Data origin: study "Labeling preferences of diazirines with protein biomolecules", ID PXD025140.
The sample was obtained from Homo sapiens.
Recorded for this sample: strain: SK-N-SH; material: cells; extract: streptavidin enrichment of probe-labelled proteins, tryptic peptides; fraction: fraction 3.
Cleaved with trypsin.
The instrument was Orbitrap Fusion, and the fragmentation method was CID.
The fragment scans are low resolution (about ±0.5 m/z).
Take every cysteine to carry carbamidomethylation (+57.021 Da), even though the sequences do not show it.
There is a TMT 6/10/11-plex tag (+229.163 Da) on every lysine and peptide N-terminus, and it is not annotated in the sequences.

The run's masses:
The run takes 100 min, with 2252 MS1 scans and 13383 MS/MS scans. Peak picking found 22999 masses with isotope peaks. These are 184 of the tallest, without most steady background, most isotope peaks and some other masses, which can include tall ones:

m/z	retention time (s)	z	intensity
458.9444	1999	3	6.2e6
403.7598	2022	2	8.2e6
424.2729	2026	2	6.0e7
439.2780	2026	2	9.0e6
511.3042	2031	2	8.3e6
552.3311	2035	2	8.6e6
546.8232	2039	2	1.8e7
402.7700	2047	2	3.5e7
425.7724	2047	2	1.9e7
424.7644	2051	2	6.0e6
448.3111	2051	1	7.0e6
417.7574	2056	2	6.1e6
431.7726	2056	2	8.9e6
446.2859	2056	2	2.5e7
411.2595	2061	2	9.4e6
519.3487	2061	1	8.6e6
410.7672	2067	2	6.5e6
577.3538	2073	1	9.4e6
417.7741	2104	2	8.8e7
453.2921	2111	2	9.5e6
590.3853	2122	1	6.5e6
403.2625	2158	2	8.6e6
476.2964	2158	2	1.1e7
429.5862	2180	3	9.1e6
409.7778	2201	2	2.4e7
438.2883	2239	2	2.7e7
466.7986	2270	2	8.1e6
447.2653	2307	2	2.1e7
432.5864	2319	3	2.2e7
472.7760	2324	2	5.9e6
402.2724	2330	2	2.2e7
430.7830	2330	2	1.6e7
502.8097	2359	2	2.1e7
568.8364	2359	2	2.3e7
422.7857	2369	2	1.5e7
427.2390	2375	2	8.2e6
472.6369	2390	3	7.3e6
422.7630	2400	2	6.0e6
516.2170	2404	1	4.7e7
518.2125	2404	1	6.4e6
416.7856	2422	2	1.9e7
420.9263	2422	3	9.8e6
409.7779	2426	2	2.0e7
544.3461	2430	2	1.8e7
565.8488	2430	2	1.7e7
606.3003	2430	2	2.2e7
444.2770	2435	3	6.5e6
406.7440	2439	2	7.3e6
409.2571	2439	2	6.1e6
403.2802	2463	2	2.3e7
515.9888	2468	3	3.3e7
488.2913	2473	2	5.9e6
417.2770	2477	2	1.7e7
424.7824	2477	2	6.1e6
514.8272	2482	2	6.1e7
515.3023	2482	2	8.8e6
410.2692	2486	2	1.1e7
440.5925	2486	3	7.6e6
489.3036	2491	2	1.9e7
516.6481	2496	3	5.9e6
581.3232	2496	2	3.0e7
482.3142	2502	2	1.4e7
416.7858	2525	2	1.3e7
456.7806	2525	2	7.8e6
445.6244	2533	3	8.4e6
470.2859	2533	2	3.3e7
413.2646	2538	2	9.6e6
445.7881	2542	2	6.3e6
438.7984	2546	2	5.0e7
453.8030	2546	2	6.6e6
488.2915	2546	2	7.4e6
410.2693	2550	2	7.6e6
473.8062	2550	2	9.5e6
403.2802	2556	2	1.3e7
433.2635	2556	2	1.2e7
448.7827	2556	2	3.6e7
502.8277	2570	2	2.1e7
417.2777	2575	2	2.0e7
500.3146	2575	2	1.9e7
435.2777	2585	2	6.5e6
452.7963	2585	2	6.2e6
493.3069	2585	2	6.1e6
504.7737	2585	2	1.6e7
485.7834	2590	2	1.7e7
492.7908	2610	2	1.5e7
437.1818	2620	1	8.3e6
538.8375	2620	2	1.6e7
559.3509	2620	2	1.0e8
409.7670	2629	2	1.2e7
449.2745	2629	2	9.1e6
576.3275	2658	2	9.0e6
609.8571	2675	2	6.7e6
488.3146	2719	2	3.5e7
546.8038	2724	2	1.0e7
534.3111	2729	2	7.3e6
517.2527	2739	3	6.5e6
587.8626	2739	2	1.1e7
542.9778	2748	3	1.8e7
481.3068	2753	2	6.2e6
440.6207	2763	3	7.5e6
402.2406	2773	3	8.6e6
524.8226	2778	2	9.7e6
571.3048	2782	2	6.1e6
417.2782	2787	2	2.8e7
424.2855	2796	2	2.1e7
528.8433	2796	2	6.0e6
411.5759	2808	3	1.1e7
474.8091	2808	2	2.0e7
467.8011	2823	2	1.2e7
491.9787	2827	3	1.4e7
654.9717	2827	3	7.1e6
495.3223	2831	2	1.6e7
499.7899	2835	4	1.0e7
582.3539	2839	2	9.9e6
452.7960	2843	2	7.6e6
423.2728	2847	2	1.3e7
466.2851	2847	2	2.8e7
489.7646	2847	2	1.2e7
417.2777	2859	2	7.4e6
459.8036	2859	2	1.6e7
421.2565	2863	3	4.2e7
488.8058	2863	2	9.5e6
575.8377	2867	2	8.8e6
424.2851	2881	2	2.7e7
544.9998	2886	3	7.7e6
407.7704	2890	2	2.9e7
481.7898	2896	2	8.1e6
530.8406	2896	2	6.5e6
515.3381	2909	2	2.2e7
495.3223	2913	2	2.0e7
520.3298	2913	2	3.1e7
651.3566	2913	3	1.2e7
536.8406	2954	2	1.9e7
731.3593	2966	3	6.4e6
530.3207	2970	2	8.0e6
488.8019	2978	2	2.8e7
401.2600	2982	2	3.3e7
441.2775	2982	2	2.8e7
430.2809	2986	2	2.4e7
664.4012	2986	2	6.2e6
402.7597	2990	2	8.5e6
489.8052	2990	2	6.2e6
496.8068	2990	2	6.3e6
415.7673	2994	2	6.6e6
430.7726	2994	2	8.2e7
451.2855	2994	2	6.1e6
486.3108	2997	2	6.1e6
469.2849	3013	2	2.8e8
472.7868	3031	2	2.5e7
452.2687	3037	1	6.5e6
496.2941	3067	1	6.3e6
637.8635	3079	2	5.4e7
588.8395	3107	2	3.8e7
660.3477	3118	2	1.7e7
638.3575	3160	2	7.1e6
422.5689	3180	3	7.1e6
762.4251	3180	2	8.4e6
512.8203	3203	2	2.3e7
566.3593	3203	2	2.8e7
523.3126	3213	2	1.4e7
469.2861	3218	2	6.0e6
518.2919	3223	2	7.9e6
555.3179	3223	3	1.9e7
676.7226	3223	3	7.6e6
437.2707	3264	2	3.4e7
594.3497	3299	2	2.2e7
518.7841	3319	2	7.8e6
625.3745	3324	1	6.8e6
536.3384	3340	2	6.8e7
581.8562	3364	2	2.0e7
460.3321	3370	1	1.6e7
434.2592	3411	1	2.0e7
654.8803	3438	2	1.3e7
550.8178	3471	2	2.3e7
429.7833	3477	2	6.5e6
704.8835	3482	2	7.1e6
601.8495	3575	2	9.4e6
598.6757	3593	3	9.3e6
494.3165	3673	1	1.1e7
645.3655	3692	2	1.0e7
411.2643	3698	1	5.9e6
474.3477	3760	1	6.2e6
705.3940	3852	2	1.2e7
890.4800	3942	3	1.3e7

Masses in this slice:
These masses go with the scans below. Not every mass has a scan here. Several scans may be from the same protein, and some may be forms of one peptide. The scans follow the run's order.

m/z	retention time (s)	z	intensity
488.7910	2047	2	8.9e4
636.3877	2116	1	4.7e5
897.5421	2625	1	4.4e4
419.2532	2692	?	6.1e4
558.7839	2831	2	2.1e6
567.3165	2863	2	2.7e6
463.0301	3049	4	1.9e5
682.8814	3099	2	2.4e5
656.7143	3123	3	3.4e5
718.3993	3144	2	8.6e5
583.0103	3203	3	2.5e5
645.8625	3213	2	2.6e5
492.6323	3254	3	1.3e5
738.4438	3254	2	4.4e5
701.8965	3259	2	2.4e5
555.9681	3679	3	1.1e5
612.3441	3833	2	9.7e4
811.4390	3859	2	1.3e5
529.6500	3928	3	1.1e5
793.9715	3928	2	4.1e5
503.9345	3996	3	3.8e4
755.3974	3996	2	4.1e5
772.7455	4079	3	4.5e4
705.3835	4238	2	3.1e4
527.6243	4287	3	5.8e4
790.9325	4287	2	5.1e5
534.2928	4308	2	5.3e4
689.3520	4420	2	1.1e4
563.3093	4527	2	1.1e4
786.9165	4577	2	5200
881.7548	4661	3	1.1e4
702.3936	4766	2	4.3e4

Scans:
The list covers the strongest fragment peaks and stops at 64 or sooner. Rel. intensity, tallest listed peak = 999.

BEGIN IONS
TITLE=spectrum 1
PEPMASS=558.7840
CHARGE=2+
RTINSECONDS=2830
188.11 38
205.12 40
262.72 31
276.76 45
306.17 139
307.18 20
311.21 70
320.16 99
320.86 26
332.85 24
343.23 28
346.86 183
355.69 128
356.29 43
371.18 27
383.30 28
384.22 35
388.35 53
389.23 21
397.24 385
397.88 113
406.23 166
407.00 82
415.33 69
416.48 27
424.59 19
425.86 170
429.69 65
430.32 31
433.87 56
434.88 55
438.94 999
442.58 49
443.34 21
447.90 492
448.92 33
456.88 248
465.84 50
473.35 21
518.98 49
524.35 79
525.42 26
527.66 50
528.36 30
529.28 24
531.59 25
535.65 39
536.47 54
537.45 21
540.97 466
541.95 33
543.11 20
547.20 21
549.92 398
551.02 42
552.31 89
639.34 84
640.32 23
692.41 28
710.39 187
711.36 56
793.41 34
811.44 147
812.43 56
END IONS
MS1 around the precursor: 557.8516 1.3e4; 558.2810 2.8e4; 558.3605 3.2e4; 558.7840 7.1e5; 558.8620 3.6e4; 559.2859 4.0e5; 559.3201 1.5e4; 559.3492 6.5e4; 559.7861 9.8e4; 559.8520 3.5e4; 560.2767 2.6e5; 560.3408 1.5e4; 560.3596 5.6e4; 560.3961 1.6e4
Candidate sequences: {"NAHSATTW": 0.99}
From: Streptavidin (P22629, Streptomyces avidinii), a common contaminant
Ion assignments:
205.12	y1
306.17	y2
415.33	b2
552.31	b3
639.34	b4
320.16	b4++
710.39	b5
355.69	b5++
811.44	b6
406.23	b6++
456.88	b7++
397.24	b2-H2O
692.41	b5-H2O
793.41	b6-H2O
447.90	b7-H2O++
524.35	a3
549.92	parent-H2O++
416.48	b2 13C
640.32	b4 13C
711.36	b5 13C
812.43	b6 13C

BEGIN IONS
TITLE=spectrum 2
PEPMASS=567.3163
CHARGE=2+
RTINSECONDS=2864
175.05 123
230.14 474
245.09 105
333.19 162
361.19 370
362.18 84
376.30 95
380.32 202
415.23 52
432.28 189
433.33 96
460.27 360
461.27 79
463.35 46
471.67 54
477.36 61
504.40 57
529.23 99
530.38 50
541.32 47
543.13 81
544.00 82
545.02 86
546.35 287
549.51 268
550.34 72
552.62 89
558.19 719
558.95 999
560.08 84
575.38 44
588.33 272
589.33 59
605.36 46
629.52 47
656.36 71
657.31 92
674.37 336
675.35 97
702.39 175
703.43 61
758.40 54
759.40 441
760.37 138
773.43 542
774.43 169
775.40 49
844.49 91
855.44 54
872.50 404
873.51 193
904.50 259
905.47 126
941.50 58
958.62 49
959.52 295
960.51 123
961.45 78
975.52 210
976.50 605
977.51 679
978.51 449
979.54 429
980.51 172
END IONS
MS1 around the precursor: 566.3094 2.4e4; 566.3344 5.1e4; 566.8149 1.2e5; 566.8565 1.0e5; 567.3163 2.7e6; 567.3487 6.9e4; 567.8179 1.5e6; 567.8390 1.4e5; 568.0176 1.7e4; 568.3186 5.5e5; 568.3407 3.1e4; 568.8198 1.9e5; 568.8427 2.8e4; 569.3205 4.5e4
Candidate sequences: {"MVQNGLSR": 0.99}
From: Pyruvate carboxylase, mitochondrial (PC, P11498)
Ion assignments:
175.05	y1
546.35	y5
674.37	y6
773.43	y7
361.19	b1
460.27	b2
588.33	b3
702.39	b4
759.40	b5
872.50	b6
959.52	b7
245.09	y2-NH3
415.23	y4-NH3
656.36	y6-H2O
657.31	y6-NH3
855.44	b6-NH3
941.50	b7-H2O
333.19	a1
844.49	a6
432.28	y4 or a2
558.19	parent-H2O++
362.18	b1 13C
461.27	b2 13C
589.33	b3 13C
675.35	y6 13C
703.43	b4 13C
760.37	b5 13C
774.43	y7 13C
873.51	b6 13C
960.51	b7 13C

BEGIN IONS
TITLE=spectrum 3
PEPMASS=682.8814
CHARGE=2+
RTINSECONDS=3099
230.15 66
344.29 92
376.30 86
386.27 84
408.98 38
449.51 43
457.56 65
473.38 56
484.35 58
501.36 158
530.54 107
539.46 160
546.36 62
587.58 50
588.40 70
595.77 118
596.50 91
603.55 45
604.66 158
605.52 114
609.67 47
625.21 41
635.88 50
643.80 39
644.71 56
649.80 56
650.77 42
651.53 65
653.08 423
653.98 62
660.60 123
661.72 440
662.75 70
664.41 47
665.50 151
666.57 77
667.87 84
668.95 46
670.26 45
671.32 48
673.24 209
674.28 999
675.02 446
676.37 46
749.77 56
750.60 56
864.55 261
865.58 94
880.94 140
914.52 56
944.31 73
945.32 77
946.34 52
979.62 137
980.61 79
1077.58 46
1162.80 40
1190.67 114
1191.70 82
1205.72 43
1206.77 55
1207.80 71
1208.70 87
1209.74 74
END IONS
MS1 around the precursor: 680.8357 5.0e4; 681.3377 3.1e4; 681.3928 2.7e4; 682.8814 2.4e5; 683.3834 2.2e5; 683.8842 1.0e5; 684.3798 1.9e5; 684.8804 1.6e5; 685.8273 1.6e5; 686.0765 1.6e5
Candidate sequences: {"RDYLHYIR": 0.98}
From: Small ribosomal subunit protein uS17 (RPS11, P62280)
Ion assignments:
588.40	y4
864.55	y6
979.62	y7
386.27	b1
501.36	b2
664.41	b3
914.52	b5
1077.58	b6
539.46	b6++
1190.67	b7
484.35	b2-NH3
473.38	a2
1162.80	a7
674.28	parent-H2O++
865.58	y6 13C
980.61	y7 13C
1191.70	b7 13C

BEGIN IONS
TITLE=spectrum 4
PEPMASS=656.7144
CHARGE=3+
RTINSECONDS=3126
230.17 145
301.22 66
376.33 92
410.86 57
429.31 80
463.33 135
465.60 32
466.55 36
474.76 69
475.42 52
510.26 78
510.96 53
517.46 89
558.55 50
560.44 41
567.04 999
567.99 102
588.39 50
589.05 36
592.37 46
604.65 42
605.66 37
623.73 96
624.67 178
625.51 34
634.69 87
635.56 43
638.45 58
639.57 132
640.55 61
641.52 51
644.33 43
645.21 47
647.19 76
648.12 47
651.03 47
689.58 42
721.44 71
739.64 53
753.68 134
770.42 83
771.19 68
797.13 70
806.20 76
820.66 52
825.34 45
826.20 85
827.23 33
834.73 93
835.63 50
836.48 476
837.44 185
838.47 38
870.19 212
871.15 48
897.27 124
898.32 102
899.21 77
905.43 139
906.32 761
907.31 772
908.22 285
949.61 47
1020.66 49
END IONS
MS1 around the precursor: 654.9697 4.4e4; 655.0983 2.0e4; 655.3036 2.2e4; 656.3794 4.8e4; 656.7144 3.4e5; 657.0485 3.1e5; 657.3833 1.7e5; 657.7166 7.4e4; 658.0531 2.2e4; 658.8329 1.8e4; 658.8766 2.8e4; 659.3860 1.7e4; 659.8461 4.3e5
Candidate sequences: {"AQYEDIAQKSK": 0.99}
From: Keratin, type II cytoskeletal 1 (KRT1, P04264) (or a close relative), a common contaminant
Ion assignments:
376.33	y1
463.33	y2
820.66	y3
567.04	y6++
624.67	y7++
770.42	y9++
834.73	y10++
301.22	b1
429.31	b2
592.37	b3
721.44	b4
836.48	b5
949.61	b6
1020.66	b7
753.68	b9++
797.13	b10++
837.44	b5 13C

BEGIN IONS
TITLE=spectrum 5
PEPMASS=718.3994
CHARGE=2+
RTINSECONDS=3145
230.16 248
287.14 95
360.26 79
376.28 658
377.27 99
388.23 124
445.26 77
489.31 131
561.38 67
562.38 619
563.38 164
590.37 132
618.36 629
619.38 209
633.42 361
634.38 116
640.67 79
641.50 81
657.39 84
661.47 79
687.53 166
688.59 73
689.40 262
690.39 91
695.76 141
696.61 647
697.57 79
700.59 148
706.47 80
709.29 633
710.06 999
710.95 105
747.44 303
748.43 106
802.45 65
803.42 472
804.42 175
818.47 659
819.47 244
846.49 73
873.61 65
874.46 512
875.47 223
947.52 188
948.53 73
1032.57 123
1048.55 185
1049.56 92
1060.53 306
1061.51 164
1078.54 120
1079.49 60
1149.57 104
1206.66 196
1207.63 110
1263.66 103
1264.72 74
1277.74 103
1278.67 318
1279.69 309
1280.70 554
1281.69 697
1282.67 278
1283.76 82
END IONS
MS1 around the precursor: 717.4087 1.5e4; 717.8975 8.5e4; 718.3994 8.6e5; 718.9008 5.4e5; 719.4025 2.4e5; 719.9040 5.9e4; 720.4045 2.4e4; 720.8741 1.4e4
Candidate sequences: {"GTTEANAWK": 0.99}
From: Streptavidin (P22629, Streptomyces avidinii), a common contaminant
Ion assignments:
376.28	y1
562.38	y2
633.42	y3
747.44	y4
818.47	y5
947.52	y6
1048.55	y7
1149.57	y8
287.14	b1
388.23	b2
489.31	b3
618.36	b4
689.40	b5
803.42	b6
874.46	b7
1060.53	b8
360.26	a2
590.37	a4
661.47	a5
846.49	a7
1032.57	a8
709.29	parent-H2O++
377.27	y1 13C
563.38	y2 13C
619.38	b4 13C
634.38	y3 13C
690.39	b5 13C
748.43	y4 13C
804.42	b6 13C
819.47	y5 13C
875.47	b7 13C
948.53	y6 13C
1049.56	y7 13C
1061.51	b8 13C

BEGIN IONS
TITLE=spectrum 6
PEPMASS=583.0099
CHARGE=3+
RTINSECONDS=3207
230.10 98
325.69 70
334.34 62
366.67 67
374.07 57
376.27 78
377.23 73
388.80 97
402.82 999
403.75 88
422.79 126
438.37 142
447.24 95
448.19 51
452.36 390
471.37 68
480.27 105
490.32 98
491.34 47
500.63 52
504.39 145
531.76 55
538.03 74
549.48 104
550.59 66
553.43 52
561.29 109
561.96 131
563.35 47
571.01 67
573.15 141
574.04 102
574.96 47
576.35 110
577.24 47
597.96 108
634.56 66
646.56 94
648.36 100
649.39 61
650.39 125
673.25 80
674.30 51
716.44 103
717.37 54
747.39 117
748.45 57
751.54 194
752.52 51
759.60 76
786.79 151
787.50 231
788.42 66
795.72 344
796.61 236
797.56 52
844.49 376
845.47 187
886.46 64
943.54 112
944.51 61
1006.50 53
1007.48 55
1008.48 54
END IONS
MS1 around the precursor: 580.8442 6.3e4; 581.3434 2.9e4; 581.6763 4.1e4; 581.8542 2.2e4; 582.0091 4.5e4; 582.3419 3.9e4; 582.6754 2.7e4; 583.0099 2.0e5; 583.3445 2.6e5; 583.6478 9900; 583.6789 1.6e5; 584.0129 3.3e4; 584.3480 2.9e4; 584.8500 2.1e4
Candidate sequences: {"SYPARVPPPPPIAR": 0.99}
From: Heterogeneous nuclear ribonucleoproteins C1/C2 (HNRNPC, P07910)
Ion assignments:
553.43	y5
650.39	y6
325.69	y6++
747.39	y7
844.49	y8
422.79	y8++
943.54	y9
634.56	y12++
480.27	b2
648.36	b4
402.82	b5++
549.48	b8++
597.96	b9++
646.56	b10++
751.54	b12++
438.37	y4-H2O
886.46	b6-NH3
452.36	b6++ or a2
748.45	y7 13C
845.47	y8 13C
944.51	y9 13C

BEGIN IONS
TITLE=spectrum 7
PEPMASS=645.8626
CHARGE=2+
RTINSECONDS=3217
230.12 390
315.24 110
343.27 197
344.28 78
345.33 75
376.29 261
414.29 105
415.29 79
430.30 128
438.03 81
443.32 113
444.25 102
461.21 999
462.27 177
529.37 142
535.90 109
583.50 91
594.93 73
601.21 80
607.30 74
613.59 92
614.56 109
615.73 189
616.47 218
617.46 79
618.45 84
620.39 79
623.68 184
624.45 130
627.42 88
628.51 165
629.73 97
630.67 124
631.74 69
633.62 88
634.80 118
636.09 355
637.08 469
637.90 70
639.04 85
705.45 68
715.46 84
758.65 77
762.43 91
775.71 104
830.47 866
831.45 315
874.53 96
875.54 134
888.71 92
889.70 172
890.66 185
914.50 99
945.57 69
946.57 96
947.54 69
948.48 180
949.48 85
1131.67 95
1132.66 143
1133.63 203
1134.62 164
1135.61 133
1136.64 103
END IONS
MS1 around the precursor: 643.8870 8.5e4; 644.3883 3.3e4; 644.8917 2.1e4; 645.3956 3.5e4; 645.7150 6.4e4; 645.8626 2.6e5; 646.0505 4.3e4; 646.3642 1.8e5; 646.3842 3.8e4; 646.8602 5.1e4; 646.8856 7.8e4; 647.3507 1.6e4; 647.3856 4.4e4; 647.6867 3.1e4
Candidate sequences: {"LSVSVDGTQR": 0.99}
From: Propionyl-CoA carboxylase alpha chain, mitochondrial (PCCA, P05165)
Ion assignments:
461.21	y4
762.43	y7
948.48	y9
343.27	b1
430.30	b2
529.37	b3
616.47	b4
715.46	b5
830.47	b6
315.24	a1
637.08	parent-H2O++
462.27	y4 13C
617.46	b4 13C
831.45	b6 13C
949.48	y9 13C

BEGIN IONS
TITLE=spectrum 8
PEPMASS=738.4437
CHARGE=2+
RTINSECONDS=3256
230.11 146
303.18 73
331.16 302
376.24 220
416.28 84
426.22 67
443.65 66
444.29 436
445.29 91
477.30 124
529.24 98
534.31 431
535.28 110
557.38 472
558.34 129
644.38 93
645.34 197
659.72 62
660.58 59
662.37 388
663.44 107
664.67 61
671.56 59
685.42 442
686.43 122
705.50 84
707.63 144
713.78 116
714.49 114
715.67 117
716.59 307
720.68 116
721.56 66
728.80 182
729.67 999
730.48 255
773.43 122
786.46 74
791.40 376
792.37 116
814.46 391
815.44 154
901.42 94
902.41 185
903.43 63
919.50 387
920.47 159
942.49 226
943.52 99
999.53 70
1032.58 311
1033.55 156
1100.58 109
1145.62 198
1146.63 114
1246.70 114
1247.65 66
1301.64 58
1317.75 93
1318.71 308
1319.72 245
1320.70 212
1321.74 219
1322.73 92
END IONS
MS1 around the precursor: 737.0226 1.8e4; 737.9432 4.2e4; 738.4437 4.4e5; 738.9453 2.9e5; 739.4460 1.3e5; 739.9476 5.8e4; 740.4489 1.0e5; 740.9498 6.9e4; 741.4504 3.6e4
Candidate sequences: {"TLLQEQGTK": 0.99}
From: Keratin, type II cytoskeletal 5 (KRT5, P13647) (or a close relative), a common contaminant
Ion assignments:
376.24	y1
477.30	y2
534.31	y3
662.37	y4
791.40	y5
919.50	y6
1032.58	y7
1145.62	y8
331.16	b1
444.29	b2
557.38	b3
685.42	b4
814.46	b5
942.49	b6
999.53	b7
1100.58	b8
644.38	y4-H2O
645.34	y4-NH3
773.43	y5-H2O
901.42	y6-H2O
902.41	y6-NH3
426.22	b2-H2O
303.18	a1
416.28	a2
529.24	a3
786.46	a5
729.67	parent-H2O++
445.29	b2 13C
535.28	y3 13C
558.34	b3 13C
663.44	y4 13C
686.43	b4 13C
792.37	y5 13C
815.44	b5 13C
903.43	y6-NH3 13C
920.47	y6 13C
943.52	b6 13C
1033.55	y7 13C
1146.63	y8 13C

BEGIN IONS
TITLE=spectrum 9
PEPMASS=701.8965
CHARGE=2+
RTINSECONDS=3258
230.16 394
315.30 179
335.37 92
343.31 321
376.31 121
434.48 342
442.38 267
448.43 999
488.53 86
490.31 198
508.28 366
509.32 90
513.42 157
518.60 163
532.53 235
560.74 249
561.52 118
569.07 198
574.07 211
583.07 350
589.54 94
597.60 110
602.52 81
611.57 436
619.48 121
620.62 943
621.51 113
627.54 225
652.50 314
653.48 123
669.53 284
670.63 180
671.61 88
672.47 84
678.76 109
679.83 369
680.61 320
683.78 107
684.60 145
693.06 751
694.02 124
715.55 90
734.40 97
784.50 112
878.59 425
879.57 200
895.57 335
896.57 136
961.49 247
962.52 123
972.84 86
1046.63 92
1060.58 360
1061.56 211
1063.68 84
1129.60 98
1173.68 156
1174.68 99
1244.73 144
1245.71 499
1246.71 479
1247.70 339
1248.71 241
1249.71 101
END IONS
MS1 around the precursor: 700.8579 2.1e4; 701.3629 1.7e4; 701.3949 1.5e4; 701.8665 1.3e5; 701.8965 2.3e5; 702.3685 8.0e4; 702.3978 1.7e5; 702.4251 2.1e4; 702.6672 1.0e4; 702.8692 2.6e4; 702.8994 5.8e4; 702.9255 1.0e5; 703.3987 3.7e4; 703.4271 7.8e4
Candidate sequences: {"LVARPEPATGY": 0.99}
From: Fascin (FSCN1, Q16658)
Ion assignments:
508.28	y5
734.40	y7
961.49	y9
1060.58	y10
343.31	b1
442.38	b2
513.42	b3
669.53	b4
895.57	b6
448.43	b6++
1063.68	b8
532.53	b8++
583.07	b9++
611.57	b10++
490.31	y5-H2O
652.50	b4-NH3
878.59	b6-NH3
1046.63	b8-NH3
315.30	a1
693.06	parent-H2O++
509.32	y5 13C
653.48	b4-NH3 13C
879.57	b6-NH3 13C
896.57	b6 13C
962.52	y9 13C
1061.56	y10 13C

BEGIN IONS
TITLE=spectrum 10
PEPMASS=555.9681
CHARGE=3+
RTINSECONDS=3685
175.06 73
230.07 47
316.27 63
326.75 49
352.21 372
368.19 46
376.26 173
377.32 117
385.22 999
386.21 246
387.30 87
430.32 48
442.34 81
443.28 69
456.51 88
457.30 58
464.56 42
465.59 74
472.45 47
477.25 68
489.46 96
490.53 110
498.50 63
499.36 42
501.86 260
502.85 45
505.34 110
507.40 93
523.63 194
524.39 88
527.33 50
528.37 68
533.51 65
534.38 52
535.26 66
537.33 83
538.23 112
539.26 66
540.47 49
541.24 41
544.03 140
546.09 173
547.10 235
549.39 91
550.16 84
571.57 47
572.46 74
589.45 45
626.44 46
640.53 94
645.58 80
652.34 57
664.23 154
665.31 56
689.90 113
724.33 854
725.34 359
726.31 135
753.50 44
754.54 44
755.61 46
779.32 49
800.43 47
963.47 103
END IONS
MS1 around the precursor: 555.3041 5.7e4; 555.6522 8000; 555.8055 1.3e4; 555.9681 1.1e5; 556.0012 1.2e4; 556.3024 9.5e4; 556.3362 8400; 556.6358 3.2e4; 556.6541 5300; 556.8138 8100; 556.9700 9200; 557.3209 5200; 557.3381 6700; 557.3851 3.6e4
Candidate sequences: {"RMADALDNYVIR": 0.99}
From: Propionyl-CoA carboxylase alpha chain, mitochondrial (PCCA, P05165)
Ion assignments:
175.06	y1
664.23	y5
779.32	y6
963.47	y8
352.21	b4++
501.86	b7++
640.53	b9++
689.90	b10++
665.31	y5 13C

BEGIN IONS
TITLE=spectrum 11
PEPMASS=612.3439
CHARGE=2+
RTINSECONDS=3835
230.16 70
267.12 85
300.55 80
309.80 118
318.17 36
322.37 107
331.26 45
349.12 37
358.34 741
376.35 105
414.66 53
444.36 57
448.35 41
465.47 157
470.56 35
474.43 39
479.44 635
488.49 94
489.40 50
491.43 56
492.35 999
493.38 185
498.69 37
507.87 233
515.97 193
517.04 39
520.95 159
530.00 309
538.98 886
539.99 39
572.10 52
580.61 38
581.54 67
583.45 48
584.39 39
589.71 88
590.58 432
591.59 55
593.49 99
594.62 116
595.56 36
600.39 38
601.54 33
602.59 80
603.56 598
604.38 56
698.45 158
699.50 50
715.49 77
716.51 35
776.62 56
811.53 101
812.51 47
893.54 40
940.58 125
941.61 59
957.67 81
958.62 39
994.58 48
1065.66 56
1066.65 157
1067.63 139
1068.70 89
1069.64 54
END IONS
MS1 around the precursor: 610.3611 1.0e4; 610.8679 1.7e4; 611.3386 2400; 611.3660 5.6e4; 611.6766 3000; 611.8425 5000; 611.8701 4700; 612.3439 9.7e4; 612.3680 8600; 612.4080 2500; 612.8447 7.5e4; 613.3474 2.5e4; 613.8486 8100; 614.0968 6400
Candidate sequences: {"TLRDIETF": 0.99}
From: Eukaryotic initiation factor 4A-I (EIF4A1, P60842)
Ion assignments:
267.12	y2
893.54	y7
331.26	b1
444.36	b2
600.39	b3
715.49	b4
358.34	b4++
957.67	b6
479.44	b6++
530.00	b7++
583.45	b3-NH3
698.45	b4-NH3
811.53	b5-NH3
940.58	b6-NH3
603.56	parent-H2O++
699.50	b4-NH3 13C
716.51	b4 13C
812.51	b5-NH3 13C
941.61	b6-NH3 13C
958.62	b6 13C

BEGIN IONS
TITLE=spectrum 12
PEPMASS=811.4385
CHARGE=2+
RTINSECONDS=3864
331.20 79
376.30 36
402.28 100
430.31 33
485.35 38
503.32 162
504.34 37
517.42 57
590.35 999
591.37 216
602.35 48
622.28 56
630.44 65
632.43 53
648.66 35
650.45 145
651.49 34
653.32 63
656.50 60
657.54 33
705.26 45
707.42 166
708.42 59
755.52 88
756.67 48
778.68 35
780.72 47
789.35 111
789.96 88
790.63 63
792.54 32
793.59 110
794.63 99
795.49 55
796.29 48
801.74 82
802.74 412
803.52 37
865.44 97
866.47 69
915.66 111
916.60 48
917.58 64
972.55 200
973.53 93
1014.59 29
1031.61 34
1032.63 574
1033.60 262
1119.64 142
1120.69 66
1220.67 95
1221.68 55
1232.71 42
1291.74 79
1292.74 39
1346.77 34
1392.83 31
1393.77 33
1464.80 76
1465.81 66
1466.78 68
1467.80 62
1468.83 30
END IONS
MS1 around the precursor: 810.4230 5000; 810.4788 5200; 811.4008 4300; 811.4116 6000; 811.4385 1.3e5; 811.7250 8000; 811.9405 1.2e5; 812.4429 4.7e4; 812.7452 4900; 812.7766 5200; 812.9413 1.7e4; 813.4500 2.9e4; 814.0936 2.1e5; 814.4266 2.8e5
Candidate sequences: {"TATFGPLDSLNTR": 0.99}
From: Pyruvate carboxylase, mitochondrial (PC, P11498)
Ion assignments:
590.35	y5
915.66	y8
972.55	y9
1220.67	y11
1291.74	y12
331.20	b1
402.28	b2
650.45	b4
707.42	b5
917.58	b7
1032.63	b8
1232.71	b10
1346.77	b11
632.43	b4-H2O
1014.59	b8-H2O
503.32	y4 or b3
1119.64	y10 or b9
802.74	parent-H2O++
591.37	y5 13C
651.49	b4 13C
708.42	b5 13C
916.60	y8 13C
973.53	y9 13C
1033.60	b8 13C
1221.68	y11 13C
1292.74	y12 13C

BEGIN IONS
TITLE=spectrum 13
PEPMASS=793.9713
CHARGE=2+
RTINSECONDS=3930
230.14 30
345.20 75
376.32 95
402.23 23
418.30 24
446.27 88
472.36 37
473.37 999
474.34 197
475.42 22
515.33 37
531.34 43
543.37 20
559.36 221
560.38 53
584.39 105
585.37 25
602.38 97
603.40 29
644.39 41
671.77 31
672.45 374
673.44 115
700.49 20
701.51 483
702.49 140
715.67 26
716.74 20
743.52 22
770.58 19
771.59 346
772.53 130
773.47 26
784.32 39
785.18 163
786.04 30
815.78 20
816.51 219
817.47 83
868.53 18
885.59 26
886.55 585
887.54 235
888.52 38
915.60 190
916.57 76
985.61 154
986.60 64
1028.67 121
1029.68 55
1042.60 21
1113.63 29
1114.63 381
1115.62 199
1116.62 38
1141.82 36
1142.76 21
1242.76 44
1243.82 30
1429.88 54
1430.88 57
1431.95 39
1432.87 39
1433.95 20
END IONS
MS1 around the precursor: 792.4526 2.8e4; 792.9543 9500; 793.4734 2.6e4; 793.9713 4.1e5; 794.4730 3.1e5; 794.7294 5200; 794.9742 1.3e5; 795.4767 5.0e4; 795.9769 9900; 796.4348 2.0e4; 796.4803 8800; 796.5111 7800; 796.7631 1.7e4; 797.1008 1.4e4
Candidate sequences: {"DTLLVDVEPK": 0.99}
From: Small nuclear ribonucleoprotein Sm D1 (SNRPD1, P62314)
Ion assignments:
376.32	y1
473.37	y2
602.38	y3
701.51	y4
816.51	y5
915.60	y6
1028.67	y7
1141.82	y8
1242.76	y9
345.20	b1
446.27	b2
559.36	b3
672.45	b4
771.59	b5
886.55	b6
985.61	b7
1114.63	b8
584.39	y3-H2O
868.53	b6-H2O
418.30	a2
531.34	a3
644.39	a4
743.52	a5
785.18	parent-H2O++
474.34	y2 13C
560.38	b3 13C
603.40	y3 13C
673.44	b4 13C
702.49	y4 13C
772.53	b5 13C
817.47	y5 13C
887.54	b6 13C
916.57	y6 13C
986.60	b7 13C
1029.68	y7 13C
1115.62	b8 13C
1142.76	y8 13C
1243.82	y9 13C

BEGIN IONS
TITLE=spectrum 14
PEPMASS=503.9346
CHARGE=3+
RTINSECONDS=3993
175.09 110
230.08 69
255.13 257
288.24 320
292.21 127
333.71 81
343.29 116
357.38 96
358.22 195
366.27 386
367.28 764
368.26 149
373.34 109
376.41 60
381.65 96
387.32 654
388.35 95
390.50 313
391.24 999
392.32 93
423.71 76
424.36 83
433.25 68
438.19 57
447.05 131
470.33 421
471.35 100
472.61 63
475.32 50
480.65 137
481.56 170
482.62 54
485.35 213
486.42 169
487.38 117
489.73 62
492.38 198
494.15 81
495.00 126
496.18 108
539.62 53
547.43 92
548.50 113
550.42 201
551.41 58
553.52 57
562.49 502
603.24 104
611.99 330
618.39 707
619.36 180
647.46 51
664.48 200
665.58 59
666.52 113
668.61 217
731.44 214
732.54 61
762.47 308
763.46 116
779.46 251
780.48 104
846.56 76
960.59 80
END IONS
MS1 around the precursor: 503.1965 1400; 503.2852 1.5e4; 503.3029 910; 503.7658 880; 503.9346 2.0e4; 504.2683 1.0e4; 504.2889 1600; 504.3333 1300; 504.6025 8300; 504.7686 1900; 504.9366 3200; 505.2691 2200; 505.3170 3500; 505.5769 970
Against scan 10, this peptide measures about 156.10 Da lighter. Shared peaks include scan 10's y1, y5 and y6. Moved by the same mass, divided by the ion's charge: that scan's b7++ to 423.71 (b6++ here), b9++ to 562.49 (b8++ here), b10++ to 611.99 (b9++ here).
Candidate sequences: {"MADALDNYVIR": 0.99}
From: Propionyl-CoA carboxylase alpha chain, mitochondrial (PCCA, P05165)
Ion assignments:
175.09	y1
288.24	y2
387.32	y3
550.42	y4
664.48	y5
779.46	y6
390.50	y6++
447.05	y7++
547.43	b3
618.39	b4
731.44	b5
366.27	b5++
846.56	b6
423.71	b6++
960.59	b7
562.49	b8++
611.99	b9++
668.61	b10++
647.46	y5-NH3
357.38	b5-H2O++
553.52	b8-H2O++
388.35	y3 13C
551.41	y4 13C
619.36	b4 13C
665.58	y5 13C
732.54	b5 13C
780.48	y6 13C

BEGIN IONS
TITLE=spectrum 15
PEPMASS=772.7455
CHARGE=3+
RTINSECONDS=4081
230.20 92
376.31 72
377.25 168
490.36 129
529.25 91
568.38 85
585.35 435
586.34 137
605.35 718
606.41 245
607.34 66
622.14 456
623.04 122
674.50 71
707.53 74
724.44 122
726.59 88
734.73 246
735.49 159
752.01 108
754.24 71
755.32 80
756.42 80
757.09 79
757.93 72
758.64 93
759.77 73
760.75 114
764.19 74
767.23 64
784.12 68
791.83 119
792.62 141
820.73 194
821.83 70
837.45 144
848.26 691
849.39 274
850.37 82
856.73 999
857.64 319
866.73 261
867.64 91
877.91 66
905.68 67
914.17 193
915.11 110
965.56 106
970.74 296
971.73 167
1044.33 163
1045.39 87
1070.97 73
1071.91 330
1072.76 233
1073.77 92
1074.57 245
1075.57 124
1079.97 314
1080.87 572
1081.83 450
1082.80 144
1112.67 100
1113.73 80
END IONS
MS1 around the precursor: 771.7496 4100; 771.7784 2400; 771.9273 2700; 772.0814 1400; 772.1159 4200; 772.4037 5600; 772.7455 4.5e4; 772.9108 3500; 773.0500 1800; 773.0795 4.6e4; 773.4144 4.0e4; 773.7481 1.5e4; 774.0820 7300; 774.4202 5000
Candidate sequences: {"FIDENPELFQLRPAQNR": 0.99}
From: Pyruvate carboxylase, mitochondrial (PC, P11498)
Ion assignments:
585.35	y5
622.14	y10++
791.83	y13++
856.73	y14++
914.17	y15++
970.74	y16++
377.25	b1
490.36	b2
605.35	b3
1074.57	b7
866.73	b12++
1071.91	b16++
724.44	y6-NH3
837.45	y7-NH3
965.56	y8-NH3
586.34	y5 13C
606.41	b3 13C
1075.57	b7 13C

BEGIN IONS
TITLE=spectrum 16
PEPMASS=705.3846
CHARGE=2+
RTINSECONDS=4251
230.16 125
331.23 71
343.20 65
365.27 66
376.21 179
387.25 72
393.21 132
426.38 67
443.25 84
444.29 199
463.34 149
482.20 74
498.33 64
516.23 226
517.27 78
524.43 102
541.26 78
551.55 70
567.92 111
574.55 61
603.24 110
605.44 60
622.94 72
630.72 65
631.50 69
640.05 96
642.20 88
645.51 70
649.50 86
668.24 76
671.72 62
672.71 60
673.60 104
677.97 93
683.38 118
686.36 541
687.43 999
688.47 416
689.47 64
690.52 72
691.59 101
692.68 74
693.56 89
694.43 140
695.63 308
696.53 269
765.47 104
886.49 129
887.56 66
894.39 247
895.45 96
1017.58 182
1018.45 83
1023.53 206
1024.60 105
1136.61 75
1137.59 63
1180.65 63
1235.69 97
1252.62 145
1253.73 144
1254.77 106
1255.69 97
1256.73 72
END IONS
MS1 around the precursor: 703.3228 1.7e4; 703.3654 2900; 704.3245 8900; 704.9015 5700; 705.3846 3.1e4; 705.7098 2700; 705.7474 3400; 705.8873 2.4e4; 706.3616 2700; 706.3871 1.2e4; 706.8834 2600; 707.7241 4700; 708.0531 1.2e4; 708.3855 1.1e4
Candidate sequences: {"YMGLAEELVR": 0.99}
From: Pyruvate carboxylase, mitochondrial (PC, P11498)
Ion assignments:
387.25	y3
516.23	y4
645.51	y5
886.49	y8
1017.58	y9
393.21	b1
524.43	b2
694.43	b4
765.47	b5
894.39	b6
1023.53	b7
1136.61	b8
1235.69	b9
498.33	y4-H2O
365.27	a1
517.27	y4 13C
887.56	y8 13C
895.45	b6 13C
1018.45	y9 13C
1024.60	b7 13C
1137.59	b8 13C

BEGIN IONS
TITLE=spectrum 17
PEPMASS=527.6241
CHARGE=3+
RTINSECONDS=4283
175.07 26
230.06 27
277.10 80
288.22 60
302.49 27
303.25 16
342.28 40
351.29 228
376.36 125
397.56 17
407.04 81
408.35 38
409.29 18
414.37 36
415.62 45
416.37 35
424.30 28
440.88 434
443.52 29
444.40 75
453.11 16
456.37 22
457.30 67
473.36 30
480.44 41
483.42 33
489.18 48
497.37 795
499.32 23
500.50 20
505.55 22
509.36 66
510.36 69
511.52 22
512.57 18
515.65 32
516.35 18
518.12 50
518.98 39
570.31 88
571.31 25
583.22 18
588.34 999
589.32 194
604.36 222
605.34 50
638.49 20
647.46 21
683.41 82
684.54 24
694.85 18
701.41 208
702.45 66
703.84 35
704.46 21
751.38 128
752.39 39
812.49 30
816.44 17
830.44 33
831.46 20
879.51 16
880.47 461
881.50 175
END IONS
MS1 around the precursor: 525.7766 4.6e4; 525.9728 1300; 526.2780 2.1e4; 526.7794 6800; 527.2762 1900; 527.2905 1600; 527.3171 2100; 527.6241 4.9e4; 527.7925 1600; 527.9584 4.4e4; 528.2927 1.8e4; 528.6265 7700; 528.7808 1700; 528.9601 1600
Candidate sequences: {"QVFFELN[Deamidated]GQLR": 0.98}
From: Pyruvate carboxylase, mitochondrial (PC, P11498)
Ion assignments:
175.07	y1
288.22	y2
473.36	y4
588.34	y5
701.41	y6
351.29	y6++
830.44	y7
457.30	b2
604.36	b3
751.38	b4
376.36	b4++
880.47	b5
440.88	b5++
497.37	b6++
647.46	b9++
703.84	b10++
407.04	y7-H2O++ or y7-NH3++
589.32	y5 13C
605.34	b3 13C
702.45	y6 13C
752.39	b4 13C
831.46	y7 13C
881.50	b5 13C

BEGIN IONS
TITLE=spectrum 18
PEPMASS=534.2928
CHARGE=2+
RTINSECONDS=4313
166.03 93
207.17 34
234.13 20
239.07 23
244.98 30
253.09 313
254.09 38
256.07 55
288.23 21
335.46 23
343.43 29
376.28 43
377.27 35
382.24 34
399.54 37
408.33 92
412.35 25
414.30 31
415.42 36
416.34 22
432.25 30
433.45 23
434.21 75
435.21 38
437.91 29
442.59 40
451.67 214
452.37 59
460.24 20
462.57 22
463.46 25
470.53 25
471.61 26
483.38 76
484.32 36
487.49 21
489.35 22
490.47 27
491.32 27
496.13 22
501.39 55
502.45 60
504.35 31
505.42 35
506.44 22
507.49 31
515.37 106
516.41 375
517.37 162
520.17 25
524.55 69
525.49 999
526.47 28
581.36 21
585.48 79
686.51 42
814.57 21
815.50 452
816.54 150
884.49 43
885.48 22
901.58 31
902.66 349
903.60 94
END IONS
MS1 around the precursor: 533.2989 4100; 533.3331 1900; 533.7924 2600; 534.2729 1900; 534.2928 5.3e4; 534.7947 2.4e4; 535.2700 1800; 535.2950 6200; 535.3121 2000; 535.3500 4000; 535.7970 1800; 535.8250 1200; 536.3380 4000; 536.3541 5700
Candidate sequences: {"LLETESF": 0.95}
From: Acetyl-CoA carboxylase 1 (ACACA, Q13085) (or a close relative)
Ion assignments:
166.03	y1
253.09	y2
382.24	y3
483.38	y4
343.43	b1
585.48	b3
686.51	b4
815.50	b5
902.66	b6
884.49	b6-H2O
525.49	parent-H2O++
816.54	b5 13C
885.48	b6-H2O 13C
903.60	b6 13C

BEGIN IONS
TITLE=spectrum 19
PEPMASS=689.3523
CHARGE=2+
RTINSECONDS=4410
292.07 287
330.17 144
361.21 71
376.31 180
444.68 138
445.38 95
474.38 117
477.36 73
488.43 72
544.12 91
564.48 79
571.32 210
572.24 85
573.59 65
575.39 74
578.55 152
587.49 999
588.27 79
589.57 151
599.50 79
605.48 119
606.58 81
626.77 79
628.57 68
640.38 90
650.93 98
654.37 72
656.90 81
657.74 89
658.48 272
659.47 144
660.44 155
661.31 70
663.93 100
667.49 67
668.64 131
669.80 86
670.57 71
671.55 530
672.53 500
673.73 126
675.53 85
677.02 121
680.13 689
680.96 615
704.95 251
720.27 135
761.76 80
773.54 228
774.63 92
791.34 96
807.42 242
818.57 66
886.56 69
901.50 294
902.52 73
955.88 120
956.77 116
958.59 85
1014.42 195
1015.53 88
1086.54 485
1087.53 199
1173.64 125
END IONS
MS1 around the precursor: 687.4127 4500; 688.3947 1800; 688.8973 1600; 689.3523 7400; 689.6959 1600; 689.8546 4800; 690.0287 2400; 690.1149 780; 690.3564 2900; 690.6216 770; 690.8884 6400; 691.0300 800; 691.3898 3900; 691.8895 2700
Candidate sequences: {"MLLADQGQSW": 0.99}
From: Glutathione S-transferase P (GSTP1, P09211)
Ion assignments:
292.07	y2
477.36	y4
605.48	y5
720.27	y6
791.34	y7
361.21	b1
474.38	b2
587.49	b3
658.48	b4
773.54	b5
901.50	b6
958.59	b7
1086.54	b8
1173.64	b9
886.56	y8-H2O
640.38	b4-H2O
680.13	parent-H2O++
659.47	b4 13C
774.63	b5 13C
902.52	b6 13C
1087.53	b8 13C

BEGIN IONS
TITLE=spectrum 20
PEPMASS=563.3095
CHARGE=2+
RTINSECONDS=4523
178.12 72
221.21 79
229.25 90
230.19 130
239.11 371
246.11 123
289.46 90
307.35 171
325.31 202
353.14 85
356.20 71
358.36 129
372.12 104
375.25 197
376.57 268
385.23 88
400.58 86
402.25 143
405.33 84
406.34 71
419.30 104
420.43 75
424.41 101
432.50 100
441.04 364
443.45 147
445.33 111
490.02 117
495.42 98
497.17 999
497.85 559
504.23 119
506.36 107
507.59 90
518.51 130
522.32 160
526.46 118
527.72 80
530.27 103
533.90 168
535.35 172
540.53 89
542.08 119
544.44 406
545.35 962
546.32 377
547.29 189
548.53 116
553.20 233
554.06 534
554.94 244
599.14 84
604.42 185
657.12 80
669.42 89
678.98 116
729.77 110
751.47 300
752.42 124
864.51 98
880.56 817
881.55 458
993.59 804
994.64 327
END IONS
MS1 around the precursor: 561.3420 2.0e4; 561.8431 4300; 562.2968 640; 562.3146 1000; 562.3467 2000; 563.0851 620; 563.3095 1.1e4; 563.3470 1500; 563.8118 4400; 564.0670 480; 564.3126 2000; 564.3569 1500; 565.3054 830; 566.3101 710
Relative to scan 17, this peptide measures about 455.25 Da lighter. Recurring here: that scan's b3, b4 and b5. Shifted by that mass: that scan's y6 to 246.11 (y2 here), y7 to 375.25 (y3 here).
Candidate sequences: {"QVFFELN": 0.99}
From: Pyruvate carboxylase, mitochondrial (PC, P11498)
Ion assignments:
246.11	y2
375.25	y3
522.32	y4
669.42	y5
358.36	b1
604.42	b3
751.47	b4
880.56	b5
993.59	b6
554.06	parent-H2O++
752.42	b4 13C
881.55	b5 13C
994.64	b6 13C

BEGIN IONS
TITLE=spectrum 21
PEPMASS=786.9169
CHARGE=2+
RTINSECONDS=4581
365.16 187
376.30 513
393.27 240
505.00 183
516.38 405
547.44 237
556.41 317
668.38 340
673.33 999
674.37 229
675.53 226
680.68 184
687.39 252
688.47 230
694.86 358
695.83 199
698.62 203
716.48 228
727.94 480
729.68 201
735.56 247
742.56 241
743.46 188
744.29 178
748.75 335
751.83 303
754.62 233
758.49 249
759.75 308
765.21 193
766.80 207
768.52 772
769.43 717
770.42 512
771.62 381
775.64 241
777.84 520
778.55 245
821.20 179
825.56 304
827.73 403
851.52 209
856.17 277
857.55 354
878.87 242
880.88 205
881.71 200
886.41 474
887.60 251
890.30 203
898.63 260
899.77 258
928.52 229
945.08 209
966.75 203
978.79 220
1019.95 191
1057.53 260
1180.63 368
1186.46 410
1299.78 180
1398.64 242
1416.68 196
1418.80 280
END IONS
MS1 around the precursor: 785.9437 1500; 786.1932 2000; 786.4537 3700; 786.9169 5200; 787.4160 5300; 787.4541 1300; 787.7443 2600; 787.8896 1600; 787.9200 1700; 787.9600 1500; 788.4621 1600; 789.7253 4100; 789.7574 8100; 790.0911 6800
Relative to scan 16, the neutral mass is about 163.06 Da heavier. The peaks in common include scan 16's b1, y4 and y8. Shifted by that mass: scan 16's b2 to 687.39 (b3 here), b4 to 857.55 (b5 here), b5 to 928.52 (b6 here), b6 to 1057.53 (b7 here), b7 to 1186.46 (b8 here).
Candidate sequences: {"YYMGLAEELVR": 0.99}
From: Pyruvate carboxylase, mitochondrial (PC, P11498)
Ion assignments:
516.38	y4
716.48	y6
886.41	y8
1180.63	y10
393.27	b1
556.41	b2
687.39	b3
857.55	b5
928.52	b6
1057.53	b7
1186.46	b8
1299.78	b9
1398.64	b10
365.16	a1
777.84	parent-H2O++
887.60	y8 13C

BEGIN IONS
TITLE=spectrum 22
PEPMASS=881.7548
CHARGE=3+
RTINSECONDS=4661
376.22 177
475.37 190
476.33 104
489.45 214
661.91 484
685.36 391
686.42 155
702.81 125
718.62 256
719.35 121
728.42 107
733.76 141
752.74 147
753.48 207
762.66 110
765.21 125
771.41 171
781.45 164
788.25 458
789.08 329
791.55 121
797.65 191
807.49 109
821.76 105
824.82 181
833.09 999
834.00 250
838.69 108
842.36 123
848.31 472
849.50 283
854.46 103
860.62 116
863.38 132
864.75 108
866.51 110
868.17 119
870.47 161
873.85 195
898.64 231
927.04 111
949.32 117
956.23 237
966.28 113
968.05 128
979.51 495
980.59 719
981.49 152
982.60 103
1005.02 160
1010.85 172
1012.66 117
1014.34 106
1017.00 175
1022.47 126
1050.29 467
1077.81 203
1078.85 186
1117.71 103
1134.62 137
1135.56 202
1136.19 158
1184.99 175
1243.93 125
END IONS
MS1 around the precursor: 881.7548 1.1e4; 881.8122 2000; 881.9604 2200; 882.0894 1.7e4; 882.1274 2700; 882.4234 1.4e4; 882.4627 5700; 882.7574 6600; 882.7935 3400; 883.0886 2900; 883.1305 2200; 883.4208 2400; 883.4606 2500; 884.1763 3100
Candidate sequences: {"HGEEVTPEDVLSAAMYPDVFAH": 0.75}
From: Pyruvate carboxylase, mitochondrial (PC, P11498), if the peptide is right
Ion assignments:
685.36	y6
848.31	y7
1050.29	y9
781.45	b5
718.62	b11++
797.65	b13++
898.64	b15++
1135.56	b19++
833.09	y15++ or b14++
979.51	y8 or b7
686.42	y6 13C
849.50	y7 13C

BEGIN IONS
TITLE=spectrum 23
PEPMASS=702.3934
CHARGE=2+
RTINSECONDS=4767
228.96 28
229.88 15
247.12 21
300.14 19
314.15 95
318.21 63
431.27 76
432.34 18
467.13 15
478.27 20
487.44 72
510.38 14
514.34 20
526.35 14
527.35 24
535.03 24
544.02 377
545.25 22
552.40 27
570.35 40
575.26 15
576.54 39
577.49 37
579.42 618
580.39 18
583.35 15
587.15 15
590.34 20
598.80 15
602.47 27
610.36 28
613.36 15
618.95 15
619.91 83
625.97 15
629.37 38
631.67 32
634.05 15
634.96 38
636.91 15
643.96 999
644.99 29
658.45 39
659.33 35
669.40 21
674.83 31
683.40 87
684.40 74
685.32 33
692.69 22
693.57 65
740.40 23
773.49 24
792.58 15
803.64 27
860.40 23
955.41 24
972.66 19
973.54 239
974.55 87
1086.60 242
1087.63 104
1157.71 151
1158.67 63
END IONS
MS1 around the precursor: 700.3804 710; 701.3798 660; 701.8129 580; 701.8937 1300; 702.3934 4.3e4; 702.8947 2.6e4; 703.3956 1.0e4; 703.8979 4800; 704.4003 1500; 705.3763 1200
Candidate sequences: {"SLDLDSIIAEV": 0.99}
From: Keratin, type II cytoskeletal 1 (KRT1, P04264) (or a close relative), a common contaminant
Ion assignments:
247.12	y2
318.21	y3
431.27	y4
974.55	y9
1087.63	y10
658.45	b4
773.49	b5
860.40	b6
973.54	b7
1086.60	b8
1157.71	b9
527.35	b3-H2O
693.57	parent-H2O++
432.34	y4 13C
1158.67	b9 13C

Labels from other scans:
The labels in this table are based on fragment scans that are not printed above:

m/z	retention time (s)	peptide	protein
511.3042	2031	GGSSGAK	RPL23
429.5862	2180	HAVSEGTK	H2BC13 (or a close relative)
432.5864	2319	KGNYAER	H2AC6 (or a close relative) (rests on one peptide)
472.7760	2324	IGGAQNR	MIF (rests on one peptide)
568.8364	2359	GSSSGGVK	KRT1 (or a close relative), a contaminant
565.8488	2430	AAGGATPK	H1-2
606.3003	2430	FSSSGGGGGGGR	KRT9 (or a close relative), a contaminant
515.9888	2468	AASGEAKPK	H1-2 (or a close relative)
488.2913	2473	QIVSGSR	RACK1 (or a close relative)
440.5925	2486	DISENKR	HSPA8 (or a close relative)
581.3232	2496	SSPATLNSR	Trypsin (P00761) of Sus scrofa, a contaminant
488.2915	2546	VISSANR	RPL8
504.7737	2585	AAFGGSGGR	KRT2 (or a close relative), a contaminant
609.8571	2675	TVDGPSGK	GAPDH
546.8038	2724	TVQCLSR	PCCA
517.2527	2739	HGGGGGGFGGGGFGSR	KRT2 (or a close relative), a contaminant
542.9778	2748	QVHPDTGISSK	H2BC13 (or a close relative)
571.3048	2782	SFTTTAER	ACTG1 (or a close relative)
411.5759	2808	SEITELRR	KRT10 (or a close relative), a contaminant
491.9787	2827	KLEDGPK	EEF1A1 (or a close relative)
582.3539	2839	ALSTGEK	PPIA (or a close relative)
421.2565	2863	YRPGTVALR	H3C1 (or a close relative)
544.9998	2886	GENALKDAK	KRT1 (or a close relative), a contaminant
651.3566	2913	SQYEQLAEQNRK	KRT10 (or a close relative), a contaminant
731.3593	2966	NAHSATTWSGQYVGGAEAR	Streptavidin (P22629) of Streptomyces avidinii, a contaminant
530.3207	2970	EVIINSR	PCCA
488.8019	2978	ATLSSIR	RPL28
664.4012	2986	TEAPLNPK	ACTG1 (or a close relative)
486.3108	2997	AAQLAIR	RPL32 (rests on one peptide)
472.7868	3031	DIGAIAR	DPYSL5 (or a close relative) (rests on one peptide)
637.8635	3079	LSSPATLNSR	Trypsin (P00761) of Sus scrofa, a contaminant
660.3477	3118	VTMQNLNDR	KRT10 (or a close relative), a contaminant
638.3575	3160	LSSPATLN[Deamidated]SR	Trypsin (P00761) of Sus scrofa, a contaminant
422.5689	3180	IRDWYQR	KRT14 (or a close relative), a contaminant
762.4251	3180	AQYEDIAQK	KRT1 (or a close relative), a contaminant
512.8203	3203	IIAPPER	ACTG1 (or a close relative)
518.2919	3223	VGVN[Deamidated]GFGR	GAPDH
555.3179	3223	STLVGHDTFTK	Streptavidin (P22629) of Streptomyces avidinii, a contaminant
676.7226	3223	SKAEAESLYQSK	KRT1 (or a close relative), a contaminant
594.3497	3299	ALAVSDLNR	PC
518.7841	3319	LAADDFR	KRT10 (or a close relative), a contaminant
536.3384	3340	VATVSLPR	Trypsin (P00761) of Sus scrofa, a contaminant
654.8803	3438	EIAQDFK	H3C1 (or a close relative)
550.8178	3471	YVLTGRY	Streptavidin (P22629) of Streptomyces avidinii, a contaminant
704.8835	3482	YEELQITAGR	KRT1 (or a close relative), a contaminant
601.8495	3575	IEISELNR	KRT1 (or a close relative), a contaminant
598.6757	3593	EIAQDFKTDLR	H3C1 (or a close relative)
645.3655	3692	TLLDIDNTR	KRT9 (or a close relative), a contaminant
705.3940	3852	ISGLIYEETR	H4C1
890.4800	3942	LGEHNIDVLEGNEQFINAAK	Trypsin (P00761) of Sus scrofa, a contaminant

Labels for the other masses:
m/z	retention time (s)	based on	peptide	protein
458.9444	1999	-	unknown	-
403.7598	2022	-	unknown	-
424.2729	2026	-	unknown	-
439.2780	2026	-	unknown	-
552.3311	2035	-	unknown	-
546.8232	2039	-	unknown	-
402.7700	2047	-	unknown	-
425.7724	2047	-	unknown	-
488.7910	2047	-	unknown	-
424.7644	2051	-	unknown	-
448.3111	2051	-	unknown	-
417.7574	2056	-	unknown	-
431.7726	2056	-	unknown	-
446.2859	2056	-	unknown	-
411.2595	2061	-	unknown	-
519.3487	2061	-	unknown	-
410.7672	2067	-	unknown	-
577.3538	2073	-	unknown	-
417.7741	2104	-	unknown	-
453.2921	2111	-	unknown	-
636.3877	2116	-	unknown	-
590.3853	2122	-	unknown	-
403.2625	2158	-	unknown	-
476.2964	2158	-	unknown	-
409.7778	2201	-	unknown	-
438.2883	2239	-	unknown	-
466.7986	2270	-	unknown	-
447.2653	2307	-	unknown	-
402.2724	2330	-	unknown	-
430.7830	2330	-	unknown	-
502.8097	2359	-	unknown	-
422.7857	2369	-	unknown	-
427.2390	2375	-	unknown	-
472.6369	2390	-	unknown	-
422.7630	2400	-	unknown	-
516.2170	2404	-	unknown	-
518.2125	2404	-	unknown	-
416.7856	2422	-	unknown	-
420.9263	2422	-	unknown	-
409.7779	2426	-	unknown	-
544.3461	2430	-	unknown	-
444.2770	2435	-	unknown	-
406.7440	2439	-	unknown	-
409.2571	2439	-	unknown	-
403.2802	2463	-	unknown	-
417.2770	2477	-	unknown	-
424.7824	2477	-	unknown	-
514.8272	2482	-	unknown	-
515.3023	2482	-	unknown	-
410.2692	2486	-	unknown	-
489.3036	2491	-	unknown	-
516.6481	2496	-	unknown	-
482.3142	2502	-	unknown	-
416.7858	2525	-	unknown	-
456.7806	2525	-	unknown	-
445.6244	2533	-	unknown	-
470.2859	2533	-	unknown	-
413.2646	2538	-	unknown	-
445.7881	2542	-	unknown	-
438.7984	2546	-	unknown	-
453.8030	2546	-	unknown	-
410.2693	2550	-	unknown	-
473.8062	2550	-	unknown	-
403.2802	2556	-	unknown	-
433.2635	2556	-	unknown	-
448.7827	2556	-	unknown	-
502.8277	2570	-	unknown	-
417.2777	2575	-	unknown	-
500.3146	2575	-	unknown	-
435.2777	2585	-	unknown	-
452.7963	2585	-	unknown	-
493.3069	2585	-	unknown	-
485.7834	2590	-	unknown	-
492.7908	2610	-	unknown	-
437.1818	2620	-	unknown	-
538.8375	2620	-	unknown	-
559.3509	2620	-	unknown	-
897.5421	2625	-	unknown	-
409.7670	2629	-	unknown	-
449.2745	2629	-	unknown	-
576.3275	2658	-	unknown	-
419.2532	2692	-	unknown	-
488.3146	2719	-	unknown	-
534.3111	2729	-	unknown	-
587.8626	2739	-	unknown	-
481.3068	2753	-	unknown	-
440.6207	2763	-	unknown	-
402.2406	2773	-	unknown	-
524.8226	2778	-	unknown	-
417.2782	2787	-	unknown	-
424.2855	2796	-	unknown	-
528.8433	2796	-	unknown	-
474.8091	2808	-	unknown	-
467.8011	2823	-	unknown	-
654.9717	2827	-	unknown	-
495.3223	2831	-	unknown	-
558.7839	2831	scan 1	NAHSATTW	Streptavidin (P22629) of Streptomyces avidinii, a contaminant
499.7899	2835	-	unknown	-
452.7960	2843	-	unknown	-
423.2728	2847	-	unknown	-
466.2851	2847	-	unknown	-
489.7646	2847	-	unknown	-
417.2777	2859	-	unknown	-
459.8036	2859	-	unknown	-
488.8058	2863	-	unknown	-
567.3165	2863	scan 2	MVQNGLSR	PC
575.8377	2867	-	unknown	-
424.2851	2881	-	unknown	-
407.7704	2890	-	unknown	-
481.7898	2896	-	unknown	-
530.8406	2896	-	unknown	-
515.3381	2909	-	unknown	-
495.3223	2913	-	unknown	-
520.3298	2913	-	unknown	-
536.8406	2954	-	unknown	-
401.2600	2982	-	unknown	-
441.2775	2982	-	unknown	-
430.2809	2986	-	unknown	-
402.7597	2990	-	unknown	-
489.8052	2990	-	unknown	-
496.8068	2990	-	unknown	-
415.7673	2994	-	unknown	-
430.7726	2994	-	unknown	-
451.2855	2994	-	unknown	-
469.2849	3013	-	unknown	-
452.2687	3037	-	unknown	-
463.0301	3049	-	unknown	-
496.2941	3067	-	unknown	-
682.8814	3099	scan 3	RDYLHYIR	RPS11
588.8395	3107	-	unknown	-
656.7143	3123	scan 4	AQYEDIAQKSK	KRT1 (or a close relative), a contaminant
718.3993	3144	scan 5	GTTEANAWK	Streptavidin (P22629) of Streptomyces avidinii, a contaminant
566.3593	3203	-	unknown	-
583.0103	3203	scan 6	SYPARVPPPPPIAR	HNRNPC
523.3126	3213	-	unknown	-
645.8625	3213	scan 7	LSVSVDGTQR	PCCA
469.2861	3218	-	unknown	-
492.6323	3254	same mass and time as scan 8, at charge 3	TLLQEQGTK	KRT5 (or a close relative), a contaminant
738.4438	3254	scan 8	TLLQEQGTK	KRT5 (or a close relative), a contaminant
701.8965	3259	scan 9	LVARPEPATGY	FSCN1
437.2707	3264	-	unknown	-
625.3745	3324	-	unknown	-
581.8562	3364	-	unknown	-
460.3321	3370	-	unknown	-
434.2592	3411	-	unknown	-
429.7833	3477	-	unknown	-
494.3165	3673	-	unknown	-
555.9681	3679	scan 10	RMADALDNYVIR	PCCA
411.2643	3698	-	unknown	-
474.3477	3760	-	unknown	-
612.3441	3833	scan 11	TLRDIETF	EIF4A1
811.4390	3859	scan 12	TATFGPLDSLNTR	PC
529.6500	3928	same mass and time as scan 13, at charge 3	DTLLVDVEPK	SNRPD1
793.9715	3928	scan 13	DTLLVDVEPK	SNRPD1
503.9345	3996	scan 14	MADALDNYVIR	PCCA
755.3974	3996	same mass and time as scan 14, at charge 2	MADALDNYVIR	PCCA
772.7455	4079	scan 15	FIDENPELFQLRPAQNR	PC
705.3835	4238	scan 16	YMGLAEELVR	PC
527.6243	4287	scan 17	QVFFELN[Deamidated]GQLR	PC
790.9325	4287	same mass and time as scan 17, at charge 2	QVFFELN[Deamidated]GQLR	PC
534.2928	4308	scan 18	LLETESF	ACACA (or a close relative)
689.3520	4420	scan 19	MLLADQGQSW	GSTP1
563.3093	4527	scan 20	QVFFELN	PC
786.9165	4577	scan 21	YYMGLAEELVR	PC
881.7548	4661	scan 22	HGEEVTPEDVLSAAMYPDVFAH (uncertain)	PC, if the peptide is right
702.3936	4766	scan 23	SLDLDSIIAEV	KRT1 (or a close relative), a contaminant

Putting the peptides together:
- Scans 1 and 5: 2 peptides of Streptavidin (P22629, Streptomyces avidinii), a common contaminant. These scans cover residues 109-116 and 137-145 of its 183 residues.
- Scans 2, 12, 15, 16, 17, 20 and 21: 7 peptides of Pyruvate carboxylase, mitochondrial (PC, P11498). These scans cover residues 480-496, 722-732, 921-928, 1024-1036 and 1075-1085 of its 1178 residues. Scan 22 may belong here too.
- Scans 4 and 23: 2 peptides of Keratin, type II cytoskeletal 1 (KRT1, P04264), a common contaminant. These scans cover residues 344-354 and 356-366 of its 644 residues. 1 of the peptides could also come from a close relative.
- Scans 7, 10 and 14: 3 peptides of Propionyl-CoA carboxylase alpha chain, mitochondrial (PCCA, P05165). These scans cover residues 465-476 and 603-612 of its 728 residues.